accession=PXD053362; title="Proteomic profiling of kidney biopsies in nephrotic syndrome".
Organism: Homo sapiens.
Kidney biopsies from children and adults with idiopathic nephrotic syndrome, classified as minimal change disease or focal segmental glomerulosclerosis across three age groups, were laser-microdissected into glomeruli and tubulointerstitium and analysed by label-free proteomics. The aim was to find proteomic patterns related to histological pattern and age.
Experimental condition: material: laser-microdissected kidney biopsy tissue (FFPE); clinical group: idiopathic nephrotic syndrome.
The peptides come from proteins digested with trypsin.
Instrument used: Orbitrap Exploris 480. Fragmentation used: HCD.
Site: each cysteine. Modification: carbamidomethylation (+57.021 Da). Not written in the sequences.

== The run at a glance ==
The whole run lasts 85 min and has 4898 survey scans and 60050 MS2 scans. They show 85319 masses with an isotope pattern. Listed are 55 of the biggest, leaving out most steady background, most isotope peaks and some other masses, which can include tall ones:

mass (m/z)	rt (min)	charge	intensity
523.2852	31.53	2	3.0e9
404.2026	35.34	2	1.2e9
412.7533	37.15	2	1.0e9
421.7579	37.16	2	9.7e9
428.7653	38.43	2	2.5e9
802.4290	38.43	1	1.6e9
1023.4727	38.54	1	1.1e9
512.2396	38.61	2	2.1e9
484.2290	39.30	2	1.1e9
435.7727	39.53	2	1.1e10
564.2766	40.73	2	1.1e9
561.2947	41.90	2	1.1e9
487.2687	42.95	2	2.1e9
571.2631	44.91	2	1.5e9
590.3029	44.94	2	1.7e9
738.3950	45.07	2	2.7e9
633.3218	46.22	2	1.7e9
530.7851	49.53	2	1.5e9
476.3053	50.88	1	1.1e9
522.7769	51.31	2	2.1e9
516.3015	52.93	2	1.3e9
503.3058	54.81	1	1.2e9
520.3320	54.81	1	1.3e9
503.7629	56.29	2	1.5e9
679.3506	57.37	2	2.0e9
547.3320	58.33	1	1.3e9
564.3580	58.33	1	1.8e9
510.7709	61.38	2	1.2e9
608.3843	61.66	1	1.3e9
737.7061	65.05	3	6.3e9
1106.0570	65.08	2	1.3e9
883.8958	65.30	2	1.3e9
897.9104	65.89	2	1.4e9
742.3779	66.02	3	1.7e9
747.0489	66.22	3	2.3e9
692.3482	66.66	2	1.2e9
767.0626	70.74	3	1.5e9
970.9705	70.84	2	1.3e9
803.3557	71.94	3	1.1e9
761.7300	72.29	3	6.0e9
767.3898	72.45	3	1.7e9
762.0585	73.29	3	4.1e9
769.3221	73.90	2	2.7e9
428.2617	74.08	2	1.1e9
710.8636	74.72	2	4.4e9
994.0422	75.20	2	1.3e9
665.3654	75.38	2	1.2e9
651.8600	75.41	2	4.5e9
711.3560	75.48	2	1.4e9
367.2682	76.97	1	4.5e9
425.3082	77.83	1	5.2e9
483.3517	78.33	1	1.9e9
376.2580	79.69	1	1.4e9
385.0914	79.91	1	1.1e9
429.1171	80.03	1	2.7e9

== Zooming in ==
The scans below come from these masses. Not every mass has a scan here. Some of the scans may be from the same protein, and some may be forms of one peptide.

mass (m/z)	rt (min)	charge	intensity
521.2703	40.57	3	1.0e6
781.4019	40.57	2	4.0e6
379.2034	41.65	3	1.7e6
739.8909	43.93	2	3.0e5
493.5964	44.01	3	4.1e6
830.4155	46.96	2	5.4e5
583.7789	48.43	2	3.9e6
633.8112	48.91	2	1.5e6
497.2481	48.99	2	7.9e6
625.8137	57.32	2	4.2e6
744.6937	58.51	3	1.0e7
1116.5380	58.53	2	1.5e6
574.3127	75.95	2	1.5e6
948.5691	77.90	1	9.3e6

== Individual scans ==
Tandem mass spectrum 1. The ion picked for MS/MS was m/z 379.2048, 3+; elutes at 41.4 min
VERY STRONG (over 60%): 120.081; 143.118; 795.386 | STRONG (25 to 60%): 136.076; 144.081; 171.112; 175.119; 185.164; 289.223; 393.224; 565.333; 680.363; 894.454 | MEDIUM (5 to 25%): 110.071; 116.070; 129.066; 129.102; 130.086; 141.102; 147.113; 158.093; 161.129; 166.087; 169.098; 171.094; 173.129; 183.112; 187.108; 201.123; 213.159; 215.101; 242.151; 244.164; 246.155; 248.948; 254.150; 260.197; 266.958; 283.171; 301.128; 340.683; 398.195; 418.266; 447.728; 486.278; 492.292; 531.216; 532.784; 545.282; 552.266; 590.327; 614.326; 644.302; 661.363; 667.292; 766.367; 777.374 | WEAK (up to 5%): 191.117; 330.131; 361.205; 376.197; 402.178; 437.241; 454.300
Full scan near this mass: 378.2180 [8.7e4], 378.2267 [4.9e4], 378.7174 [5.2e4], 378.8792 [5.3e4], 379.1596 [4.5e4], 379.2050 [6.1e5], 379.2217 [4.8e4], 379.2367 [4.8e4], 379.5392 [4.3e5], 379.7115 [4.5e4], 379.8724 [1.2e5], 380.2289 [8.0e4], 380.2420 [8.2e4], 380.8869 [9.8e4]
Annotated peaks:
| m/z | ion |
|---|---|
| 147.11 | y1 +K |
| 289.22 | y2 +K[+14.0157] |
| 418.27 | y3 +E |
| 565.33 | y4 +F |
| 283.17 | y4^2+ |
| 680.36 | y5 +D |
| 340.68 | y5^2+ |
| 795.39 | y6 +D |
| 398.20 | y6^2+ |
| 894.45 | y7 +V |
| 447.73 | y7^2+ |
| 532.78 | y9^2+ +GL |
| 129.07 | b2 +AG |
| 242.15 | b3 +L |
| 129.10 | y1-18 |
| 130.09 | y1-17 |
| 201.12 | y3-17^2+ |
| 777.37 | y6-18 |
| 330.13 | int VDD |
| 120.08 | imm(F) |
Sequences that fit: {"AGLVDDFEK[+14.0157]K": "90%"}

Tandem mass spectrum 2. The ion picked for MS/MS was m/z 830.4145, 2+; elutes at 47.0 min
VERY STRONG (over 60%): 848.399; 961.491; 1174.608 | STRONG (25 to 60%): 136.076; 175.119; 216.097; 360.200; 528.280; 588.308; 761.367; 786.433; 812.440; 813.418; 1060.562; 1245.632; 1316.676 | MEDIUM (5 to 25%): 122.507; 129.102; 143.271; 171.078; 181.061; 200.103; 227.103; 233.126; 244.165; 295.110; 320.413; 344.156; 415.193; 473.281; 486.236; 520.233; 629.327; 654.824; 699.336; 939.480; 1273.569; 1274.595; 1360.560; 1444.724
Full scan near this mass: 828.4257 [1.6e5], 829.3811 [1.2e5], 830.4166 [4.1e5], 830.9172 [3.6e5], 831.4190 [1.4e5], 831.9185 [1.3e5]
Annotated peaks:
| m/z | ion |
|---|---|
| 175.12 | y1 +R |
| 473.28 | y4 +GLQ |
| 761.37 | y7 +GAC |
| 848.40 | y8 +S |
| 961.49 | y9 +L |
| 1060.56 | y10 +V |
| 1174.61 | y11 +N |
| 1245.63 | y12 +A |
| 1316.68 | y13 +A |
| 1444.72 | y14 +Q |
| 216.10 | b2 +SQ |
| 344.16 | b3 +Q |
| 415.19 | b4 +A |
| 486.24 | b5 +A |
| 699.34 | b7 +NV |
| 812.44 | b8 +L |
| 200.10 | int QA |
Sequences that fit: {"SQQAANVLSGACGLQR": "99%"}

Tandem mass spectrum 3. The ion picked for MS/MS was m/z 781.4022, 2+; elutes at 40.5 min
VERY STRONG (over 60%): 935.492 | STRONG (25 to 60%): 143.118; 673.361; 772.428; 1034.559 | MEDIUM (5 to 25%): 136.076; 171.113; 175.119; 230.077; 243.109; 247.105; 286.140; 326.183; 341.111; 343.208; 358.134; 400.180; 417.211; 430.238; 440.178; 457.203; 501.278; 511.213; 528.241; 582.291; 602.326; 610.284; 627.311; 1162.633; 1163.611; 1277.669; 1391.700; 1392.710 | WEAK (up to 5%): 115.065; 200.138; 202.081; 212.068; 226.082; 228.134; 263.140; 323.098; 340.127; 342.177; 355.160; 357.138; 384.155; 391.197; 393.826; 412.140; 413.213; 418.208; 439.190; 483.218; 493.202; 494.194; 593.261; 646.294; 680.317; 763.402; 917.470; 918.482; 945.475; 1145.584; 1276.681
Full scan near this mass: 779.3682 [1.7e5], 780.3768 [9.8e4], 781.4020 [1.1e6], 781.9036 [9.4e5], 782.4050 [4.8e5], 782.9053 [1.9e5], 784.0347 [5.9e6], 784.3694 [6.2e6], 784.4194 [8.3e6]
Annotated peaks:
| m/z | ion |
|---|---|
| 175.12 | y1 +R |
| 343.21 | y3 +PA |
| 430.24 | y4 +S |
| 501.28 | y5 +A |
| 602.33 | y6 +T |
| 673.36 | y7 +A |
| 772.43 | y8 +V |
| 935.49 | y9 +Y |
| 1034.56 | y10 +V |
| 1162.63 | y11 +Q |
| 1276.68 | y12 +N |
| 1391.70 | y13 +D |
| 171.11 | b2 +AV |
| 286.14 | b3 +D |
| 400.18 | b4 +N |
| 528.24 | b5 +Q |
| 627.31 | b6 +V |
| 326.18 | y3-17 |
| 413.21 | y4-17 |
| 1145.58 | y11-17 |
| 511.21 | b5-17 |
| 610.28 | b6-17 |
| 143.12 | a2 |
| 200.14 | int QV-28 |
| 202.08 | int DN-28 |
| 228.13 | int QV |
| 230.08 | int DN |
| 243.11 | int NQ |
| 263.14 | int VY |
| 342.18 | int NQV |
| 358.13 | int DNQ |
| 391.20 | int QVY |
| 457.20 | int VDNQ |
| 136.08 | imm(Y) |
| 1392.71 | y13 isotope |
Sequences that fit: {"AVDNQVYVATASPAR": "99%"}

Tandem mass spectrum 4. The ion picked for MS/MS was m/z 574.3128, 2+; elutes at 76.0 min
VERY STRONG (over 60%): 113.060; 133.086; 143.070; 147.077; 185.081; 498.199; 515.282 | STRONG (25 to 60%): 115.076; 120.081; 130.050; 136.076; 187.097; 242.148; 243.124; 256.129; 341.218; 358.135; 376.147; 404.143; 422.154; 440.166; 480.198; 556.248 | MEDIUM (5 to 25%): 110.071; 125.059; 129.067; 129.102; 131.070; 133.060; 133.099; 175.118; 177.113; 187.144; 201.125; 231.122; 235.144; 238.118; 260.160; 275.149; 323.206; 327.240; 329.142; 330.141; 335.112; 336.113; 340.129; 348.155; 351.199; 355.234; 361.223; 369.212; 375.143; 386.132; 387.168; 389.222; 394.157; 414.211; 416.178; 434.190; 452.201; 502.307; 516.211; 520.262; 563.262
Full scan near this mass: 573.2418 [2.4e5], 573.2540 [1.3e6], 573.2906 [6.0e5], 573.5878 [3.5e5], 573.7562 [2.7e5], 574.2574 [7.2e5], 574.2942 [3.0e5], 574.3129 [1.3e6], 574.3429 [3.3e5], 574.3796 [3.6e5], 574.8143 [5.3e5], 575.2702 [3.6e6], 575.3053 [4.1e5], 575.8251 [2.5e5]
Annotated peaks:
| m/z | ion |
|---|---|
| 147.08 | y1 +Q |
| 260.16 | y2 +I |
| 515.28 | y5 +PGT |
| 129.07 | b2 +AG |
| 242.15 | b3 +L |
| 355.23 | b4 +I |
| 502.31 | b5 +F |
| 130.05 | y1-17 |
| 327.24 | a4 |
| 238.12 | int PGT-18 |
| 256.13 | int PGT |
| 369.21 | int PGTI |
| 387.17 | int MPGT |
| 120.08 | imm(F) |
Sequences that fit: {"AGLIFMPGTIQ": "99%"}

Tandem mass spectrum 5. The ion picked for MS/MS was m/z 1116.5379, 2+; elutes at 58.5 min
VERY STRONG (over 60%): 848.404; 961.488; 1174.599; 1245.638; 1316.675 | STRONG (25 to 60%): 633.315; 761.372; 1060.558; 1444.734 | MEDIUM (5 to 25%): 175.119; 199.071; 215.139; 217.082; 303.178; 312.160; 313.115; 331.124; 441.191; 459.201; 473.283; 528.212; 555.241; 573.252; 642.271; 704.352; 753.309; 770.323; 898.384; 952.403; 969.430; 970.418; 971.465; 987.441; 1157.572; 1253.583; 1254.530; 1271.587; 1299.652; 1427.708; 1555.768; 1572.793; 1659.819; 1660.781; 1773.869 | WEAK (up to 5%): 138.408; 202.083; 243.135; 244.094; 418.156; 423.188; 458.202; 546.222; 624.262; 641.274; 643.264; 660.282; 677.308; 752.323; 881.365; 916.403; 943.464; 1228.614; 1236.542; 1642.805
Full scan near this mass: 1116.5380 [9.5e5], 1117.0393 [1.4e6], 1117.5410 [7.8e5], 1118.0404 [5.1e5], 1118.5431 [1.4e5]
Compared with scan 2, this peptide measures about 572.25 Da heavier. Recurring here: scan 2's y7, y8, y9, y10, y11, y12, y13 and y14. Shifted by that mass: that scan's b3 to 916.40 (b8 here), b4 to 987.44 (b9 here), b7 to 1271.59 (b12 here).
Annotated peaks:
| m/z | ion |
|---|---|
| 175.12 | y1 +R |
| 303.18 | y2 +Q |
| 473.28 | y4 +GL |
| 633.32 | y5 +C |
| 704.35 | y6 +A |
| 761.37 | y7 +G |
| 848.40 | y8 +S |
| 961.49 | y9 +L |
| 1060.56 | y10 +V |
| 1174.60 | y11 +N |
| 1245.64 | y12 +A |
| 1316.68 | y13 +A |
| 1444.73 | y14 +Q |
| 1572.79 | y15 +Q |
| 1659.82 | y16 +S |
| 1773.87 | y17 +N |
| 243.14 | b2 +EL |
| 573.25 | b5 +SEN |
| 660.28 | b6 +S |
| 916.40 | b8 +QQ |
| 987.44 | b9 +A |
| 1271.59 | b12 +ANV |
| 1157.57 | y11-17 |
| 1228.61 | y12-17 |
| 1299.65 | y13-17 |
| 1427.71 | y14-17 |
| 1555.77 | y15-17 |
| 1642.81 | y16-17 |
| 555.24 | b5-18 |
| 642.27 | b6-18 |
| 898.38 | b8-18 |
| 969.43 | b9-18 |
| 970.42 | b9-17 |
| 1253.58 | b12-18 |
| 215.14 | a2 |
| 199.07 | int SE-18 |
| 202.08 | int NS |
| 217.08 | int SE |
| 244.09 | int EN |
| 313.12 | int SEN-18 |
| 331.12 | int SEN |
| 418.16 | int SENS |
| 458.20 | int NSQQ |
| 459.20 | int CGLQ |
Sequences that fit: {"ELSENSQQAANVLSGACGLQR": "99%"}

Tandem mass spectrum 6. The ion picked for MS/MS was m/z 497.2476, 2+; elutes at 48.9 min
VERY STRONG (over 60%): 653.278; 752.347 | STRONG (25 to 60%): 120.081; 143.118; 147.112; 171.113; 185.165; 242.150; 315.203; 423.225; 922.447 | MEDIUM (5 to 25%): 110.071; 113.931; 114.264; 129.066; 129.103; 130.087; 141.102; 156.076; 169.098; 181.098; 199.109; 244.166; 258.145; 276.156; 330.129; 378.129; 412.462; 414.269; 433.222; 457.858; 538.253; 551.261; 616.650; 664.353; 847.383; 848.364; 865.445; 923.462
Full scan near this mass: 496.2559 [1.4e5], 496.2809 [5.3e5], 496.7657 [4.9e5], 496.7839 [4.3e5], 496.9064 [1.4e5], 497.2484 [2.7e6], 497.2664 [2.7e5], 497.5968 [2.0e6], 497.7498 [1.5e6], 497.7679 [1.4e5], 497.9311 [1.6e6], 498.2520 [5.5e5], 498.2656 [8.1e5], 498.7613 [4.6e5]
Relative to scan 1, this peptide measures about 142.11 Da lighter. The peaks in common include scan 1's b2, b3 and y1. Shifted by that mass: that scan's y3 to 276.16 (y2 here), y4 to 423.23 (y3 here), y5 to 538.25 (y4 here), y6 to 653.28 (y5 here), y7 to 752.35 (y6 here).
Annotated peaks:
| m/z | ion |
|---|---|
| 147.11 | y1 +K |
| 276.16 | y2 +E |
| 423.23 | y3 +F |
| 538.25 | y4 +D |
| 653.28 | y5 +D |
| 752.35 | y6 +V |
| 433.22 | y7^2+ +L |
| 922.45 | y8 +G |
| 129.07 | b2 +AG |
| 242.15 | b3 +L |
| 847.38 | b8 |
| 129.10 | y1-18 |
| 130.09 | y1-17 |
| 258.15 | y2-18 |
| 143.12 | int GL-28 |
| 171.11 | int GL |
| 330.13 | int VDD |
| 378.13 | int DDF |
| 120.08 | imm(F) |
Sequences that fit: {"AGLVDDFEK": "99%"}

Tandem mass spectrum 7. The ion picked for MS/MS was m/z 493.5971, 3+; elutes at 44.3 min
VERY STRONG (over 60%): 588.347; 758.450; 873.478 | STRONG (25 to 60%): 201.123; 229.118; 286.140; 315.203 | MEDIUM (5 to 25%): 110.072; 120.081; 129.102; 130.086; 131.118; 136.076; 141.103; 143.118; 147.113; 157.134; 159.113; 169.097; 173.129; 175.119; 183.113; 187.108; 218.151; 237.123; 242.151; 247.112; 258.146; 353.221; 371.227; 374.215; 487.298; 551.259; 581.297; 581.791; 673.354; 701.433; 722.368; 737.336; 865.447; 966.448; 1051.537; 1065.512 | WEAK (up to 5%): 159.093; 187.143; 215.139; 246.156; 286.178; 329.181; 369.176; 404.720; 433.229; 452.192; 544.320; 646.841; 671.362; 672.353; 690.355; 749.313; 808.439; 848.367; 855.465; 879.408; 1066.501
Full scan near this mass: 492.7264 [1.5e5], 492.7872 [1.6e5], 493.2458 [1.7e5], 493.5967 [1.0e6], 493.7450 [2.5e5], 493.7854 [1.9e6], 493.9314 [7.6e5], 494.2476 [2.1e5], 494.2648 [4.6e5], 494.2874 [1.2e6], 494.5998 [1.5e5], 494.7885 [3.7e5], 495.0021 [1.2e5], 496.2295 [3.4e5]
Annotated peaks:
| m/z | ion |
|---|---|
| 147.11 | y1 +K |
| 218.15 | y2 +A |
| 315.20 | y3 +P |
| 808.44 | y7 |
| 404.72 | y7^2+ |
| 865.45 | y8 +G |
| 433.23 | y8^2+ |
| 1051.54 | y9 +W |
| 646.84 | y11^2+ +LQ |
| 690.36 | y12^2+ +S |
| 187.11 | b2 +VS |
| 671.36 | b6 |
| 1065.51 | b9 +HQE |
| 129.10 | y1-18 |
| 130.09 | y1-17 |
| 201.12 | y2-17 |
| 581.30 | y10-18^2+ |
| 581.79 | y10-17^2+ |
| 169.10 | b2-18 |
| 159.11 | a2 |
| 329.18 | int SLQ |
| 452.19 | int GHQE |
| 110.07 | imm(H) |
| 159.09 | imm(W) |
Sequences that fit: {"VSLQWGHQEVPAK": "99%"}

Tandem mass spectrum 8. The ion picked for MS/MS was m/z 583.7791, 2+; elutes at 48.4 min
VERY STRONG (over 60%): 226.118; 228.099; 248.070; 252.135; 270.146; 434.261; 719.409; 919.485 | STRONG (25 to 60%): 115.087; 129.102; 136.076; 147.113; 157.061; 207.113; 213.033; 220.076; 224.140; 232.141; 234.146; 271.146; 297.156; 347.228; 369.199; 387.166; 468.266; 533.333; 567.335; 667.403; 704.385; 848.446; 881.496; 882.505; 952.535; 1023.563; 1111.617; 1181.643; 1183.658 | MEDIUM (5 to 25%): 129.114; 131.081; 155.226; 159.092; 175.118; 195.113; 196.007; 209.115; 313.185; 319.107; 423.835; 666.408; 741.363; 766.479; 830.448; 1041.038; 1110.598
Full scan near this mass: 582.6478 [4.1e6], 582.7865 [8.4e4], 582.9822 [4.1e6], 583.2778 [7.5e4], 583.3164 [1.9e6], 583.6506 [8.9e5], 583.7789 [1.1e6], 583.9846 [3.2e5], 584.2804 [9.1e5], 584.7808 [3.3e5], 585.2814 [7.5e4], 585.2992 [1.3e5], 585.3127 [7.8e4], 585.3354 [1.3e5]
Annotated peaks:
| m/z | ion |
|---|---|
| 147.11 | y1 +K |
| 234.15 | y2 +S |
| 347.23 | y3 +L |
| 434.26 | y4 +S |
| 533.33 | y5 +V |
| 719.41 | y6 +W |
| 848.45 | y7 +E |
| 919.49 | y8 +A |
| 248.07 | b2 +SC |
| 319.11 | b3 +A |
| 129.10 | y1-18 |
| 830.45 | y7-18 |
| 220.08 | a2 |
| 387.17 | int AEW |
| 159.09 | imm(W) |
Sequences that fit: {"SCAEWVSLSK": "99%"}

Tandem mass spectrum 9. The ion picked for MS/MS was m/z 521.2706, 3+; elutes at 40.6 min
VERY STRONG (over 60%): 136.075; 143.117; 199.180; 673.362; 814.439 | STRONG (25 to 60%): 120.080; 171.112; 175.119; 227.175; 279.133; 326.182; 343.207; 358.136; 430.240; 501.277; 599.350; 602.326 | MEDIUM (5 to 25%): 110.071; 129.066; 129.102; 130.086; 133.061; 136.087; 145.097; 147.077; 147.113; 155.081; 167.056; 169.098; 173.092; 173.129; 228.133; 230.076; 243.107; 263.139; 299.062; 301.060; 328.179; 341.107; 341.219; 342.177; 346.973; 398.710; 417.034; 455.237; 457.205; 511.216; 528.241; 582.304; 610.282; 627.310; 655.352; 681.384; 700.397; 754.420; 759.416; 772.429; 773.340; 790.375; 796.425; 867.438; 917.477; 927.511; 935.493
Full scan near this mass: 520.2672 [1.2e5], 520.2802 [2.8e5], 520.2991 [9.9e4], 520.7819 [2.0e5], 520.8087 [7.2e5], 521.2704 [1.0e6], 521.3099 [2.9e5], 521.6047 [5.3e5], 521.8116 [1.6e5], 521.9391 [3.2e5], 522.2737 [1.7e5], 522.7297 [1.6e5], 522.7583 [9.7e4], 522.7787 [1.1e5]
The same neutral mass as scan 3, in a different charge state and at about the same time. Shared peaks include scan 3's y1, y3, y4, y5, y6, y7, y8 and y9.
Annotated peaks:
| m/z | ion |
|---|---|
| 175.12 | y1 +R |
| 343.21 | y3 +PA |
| 430.24 | y4 +S |
| 501.28 | y5 +A |
| 602.33 | y6 +T |
| 673.36 | y7 +A |
| 772.43 | y8 +V |
| 935.49 | y9 +Y |
| 171.11 | b2 +AV |
| 528.24 | b5 +DNQ |
| 627.31 | b6 +V |
| 790.38 | b7 +Y |
| 326.18 | y3-17 |
| 655.35 | y7-18 |
| 328.18 | y7-18^2+ |
| 754.42 | y8-18 |
| 917.48 | y9-18 |
| 511.22 | b5-17 |
| 610.28 | b6-17 |
| 773.34 | b7-17 |
| 143.12 | a2 |
| 145.10 | int AT-28 |
| 155.08 | int AT-18 |
| 169.10 | int PA |
| 173.09 | int AT |
| 228.13 | int QV |
| 230.08 | int DN |
| 243.11 | int NQ |
| 263.14 | int VY |
| 342.18 | int NQV |
| 358.14 | int DNQ |
| 457.21 | int VDNQ |
| 136.08 | imm(Y) |
Sequences that fit: {"AVDNQVYVATASPAR": "99%"}
Probable co-eluting peptide: IINTPEVVR (2+), giving b2 227.18, b3 341.22, y5 599.35, y6 700.40, y7 814.44

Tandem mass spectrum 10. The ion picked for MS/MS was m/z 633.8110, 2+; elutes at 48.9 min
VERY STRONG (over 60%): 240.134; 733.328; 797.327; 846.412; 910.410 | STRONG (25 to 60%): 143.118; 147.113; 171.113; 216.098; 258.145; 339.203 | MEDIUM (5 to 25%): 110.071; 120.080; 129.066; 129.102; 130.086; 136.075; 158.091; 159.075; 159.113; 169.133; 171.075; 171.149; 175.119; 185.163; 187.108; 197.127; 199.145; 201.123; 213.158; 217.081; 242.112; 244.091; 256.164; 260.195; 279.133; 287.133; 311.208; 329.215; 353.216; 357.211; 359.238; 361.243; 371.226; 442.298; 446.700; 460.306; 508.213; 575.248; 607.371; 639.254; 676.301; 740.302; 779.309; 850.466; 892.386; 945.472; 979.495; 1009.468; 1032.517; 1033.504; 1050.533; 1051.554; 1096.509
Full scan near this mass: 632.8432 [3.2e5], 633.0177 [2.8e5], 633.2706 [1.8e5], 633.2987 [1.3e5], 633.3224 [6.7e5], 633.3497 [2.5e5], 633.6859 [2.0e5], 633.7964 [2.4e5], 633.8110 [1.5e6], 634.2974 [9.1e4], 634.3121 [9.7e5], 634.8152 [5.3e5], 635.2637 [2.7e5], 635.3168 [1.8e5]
Annotated peaks:
| m/z | ion |
|---|---|
| 175.12 | y1 +R |
| 508.21 | y4 +EM[+15.9949]G |
| 639.25 | y5 +M |
| 740.30 | y6 +T |
| 797.33 | y7 +G |
| 910.41 | y8 +L |
| 1009.47 | y9 +V |
| 1096.51 | y10 +S |
| 171.11 | b2 +VA |
| 258.15 | b3 +S |
| 357.21 | b4 +V |
| 158.09 | y1-17 |
| 733.33 | y7-64 |
| 779.31 | y7-18 |
| 846.41 | y8-64 |
| 892.39 | y8-18 |
| 446.70 | y8-18^2+ |
| 1032.52 | y10-64 |
| 240.13 | b3-18 |
| 339.20 | b4-18 |
| 143.12 | a2 |
| 329.22 | a4 |
| 159.08 | int AS |
| 159.11 | int SV-28 |
| 185.16 | int VL-28 |
| 187.11 | int SV |
| 213.16 | int VL |
| 371.23 | int ASVL |
Sequences that fit: {"VASVLGTMEM[+15.9949]GR": "85%", "VASVLGTM[+15.9949]EMGR": "10%"}
Positional isomers that this scan does not fully resolve.

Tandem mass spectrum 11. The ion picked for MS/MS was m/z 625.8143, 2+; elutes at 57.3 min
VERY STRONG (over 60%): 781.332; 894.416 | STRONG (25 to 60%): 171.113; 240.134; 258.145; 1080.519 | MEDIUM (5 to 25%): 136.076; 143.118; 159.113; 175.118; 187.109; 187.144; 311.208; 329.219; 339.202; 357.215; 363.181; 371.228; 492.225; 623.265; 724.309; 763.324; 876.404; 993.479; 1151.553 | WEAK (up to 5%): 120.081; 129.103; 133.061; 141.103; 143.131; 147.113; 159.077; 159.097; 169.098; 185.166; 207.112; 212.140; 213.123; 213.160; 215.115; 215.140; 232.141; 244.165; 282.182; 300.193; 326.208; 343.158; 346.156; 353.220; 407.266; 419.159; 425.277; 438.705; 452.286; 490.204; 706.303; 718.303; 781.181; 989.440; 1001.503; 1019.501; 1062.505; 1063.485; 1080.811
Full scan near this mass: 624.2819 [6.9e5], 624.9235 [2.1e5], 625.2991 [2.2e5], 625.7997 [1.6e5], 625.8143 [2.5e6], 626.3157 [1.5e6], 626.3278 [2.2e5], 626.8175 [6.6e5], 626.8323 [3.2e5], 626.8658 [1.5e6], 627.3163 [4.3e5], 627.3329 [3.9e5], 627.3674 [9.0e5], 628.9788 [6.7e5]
Relative to scan 10, this peptide measures about 15.99 Da lighter. Shared peaks include that scan's b2, b3, b4 and y1. Shifted by that mass: scan 10's y4 to 492.23, y5 to 623.27, y6 to 724.31, y7 to 781.33, y8 to 894.42.
Annotated peaks:
| m/z | ion |
|---|---|
| 175.12 | y1 +R |
| 232.14 | y2 +G |
| 363.18 | y3 +M |
| 492.23 | y4 +E |
| 623.27 | y5 +M |
| 724.31 | y6 +T |
| 781.33 | y7 +G |
| 894.42 | y8 +L |
| 993.48 | y9 +V |
| 1080.52 | y10 +S |
| 1151.55 | y11 +A |
| 171.11 | b2 +VA |
| 258.15 | b3 +S |
| 357.22 | b4 +V |
| 1019.50 | b10 |
| 215.12 | y2-17 |
| 346.16 | y3-17 |
| 706.30 | y6-18 |
| 763.32 | y7-18 |
| 876.40 | y8-18 |
| 438.71 | y8-18^2+ |
| 1062.51 | y10-18 |
| 1063.49 | y10-17 |
| 240.13 | b3-18 |
| 339.20 | b4-18 |
| 452.29 | b5-18 |
| 143.12 | a2 |
| 329.22 | a4 |
| 159.08 | int AS |
| 159.11 | int SV-28 |
| 169.10 | int SV-18 |
| 185.17 | int VL-28 |
| 187.11 | int SV |
| 213.16 | int VL |
| 282.18 | int SVL-18 |
| 300.19 | int SVL |
| 371.23 | int ASVL |
| 419.16 | int GTME |
Sequences that fit: {"VASVLGTMEMGR": "99%"}

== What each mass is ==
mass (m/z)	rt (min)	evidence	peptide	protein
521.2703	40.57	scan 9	AVDNQVYVATASPAR	NIT2
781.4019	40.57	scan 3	AVDNQVYVATASPAR	NIT2
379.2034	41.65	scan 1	AGLVDDFEK[+14.0157]K	ATP5PD
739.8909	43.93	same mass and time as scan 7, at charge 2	VSLQWGHQEVPAK	ACSM2A (or a close relative)
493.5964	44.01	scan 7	VSLQWGHQEVPAK	ACSM2A (or a close relative)
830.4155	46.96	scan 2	SQQAANVLSGACGLQR	ACSM2A
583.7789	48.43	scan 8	SCAEWVSLSK	ATP5PD
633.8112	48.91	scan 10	VASVLGTMEM[+15.9949]GR (site uncertain)	AKR7A2
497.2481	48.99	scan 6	AGLVDDFEK	ATP5PD
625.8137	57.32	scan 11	VASVLGTMEMGR	AKR7A2
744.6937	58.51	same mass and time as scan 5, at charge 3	ELSENSQQAANVLSGACGLQR	ACSM2A
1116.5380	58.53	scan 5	ELSENSQQAANVLSGACGLQR	ACSM2A
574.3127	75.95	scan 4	AGLIFMPGTIQ	ACSM2A (or a close relative)
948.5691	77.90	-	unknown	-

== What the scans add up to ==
- Scans 1, 6 and 8: 3 peptides of ATP synthase peripheral stalk subunit d, mitochondrial (ATP5PD, O75947). These scans cover residues 64-73 and 100-109 of its 161 residues.
- Scans 2, 4, 5 and 7: 4 peptides of Acyl-coenzyme A synthetase ACSM2A, mitochondrial (ACSM2A, Q08AH3). These scans cover residues 31-43, 85-105 and 129-139 of its 577 residues. 2 of the peptides could also come from a close relative.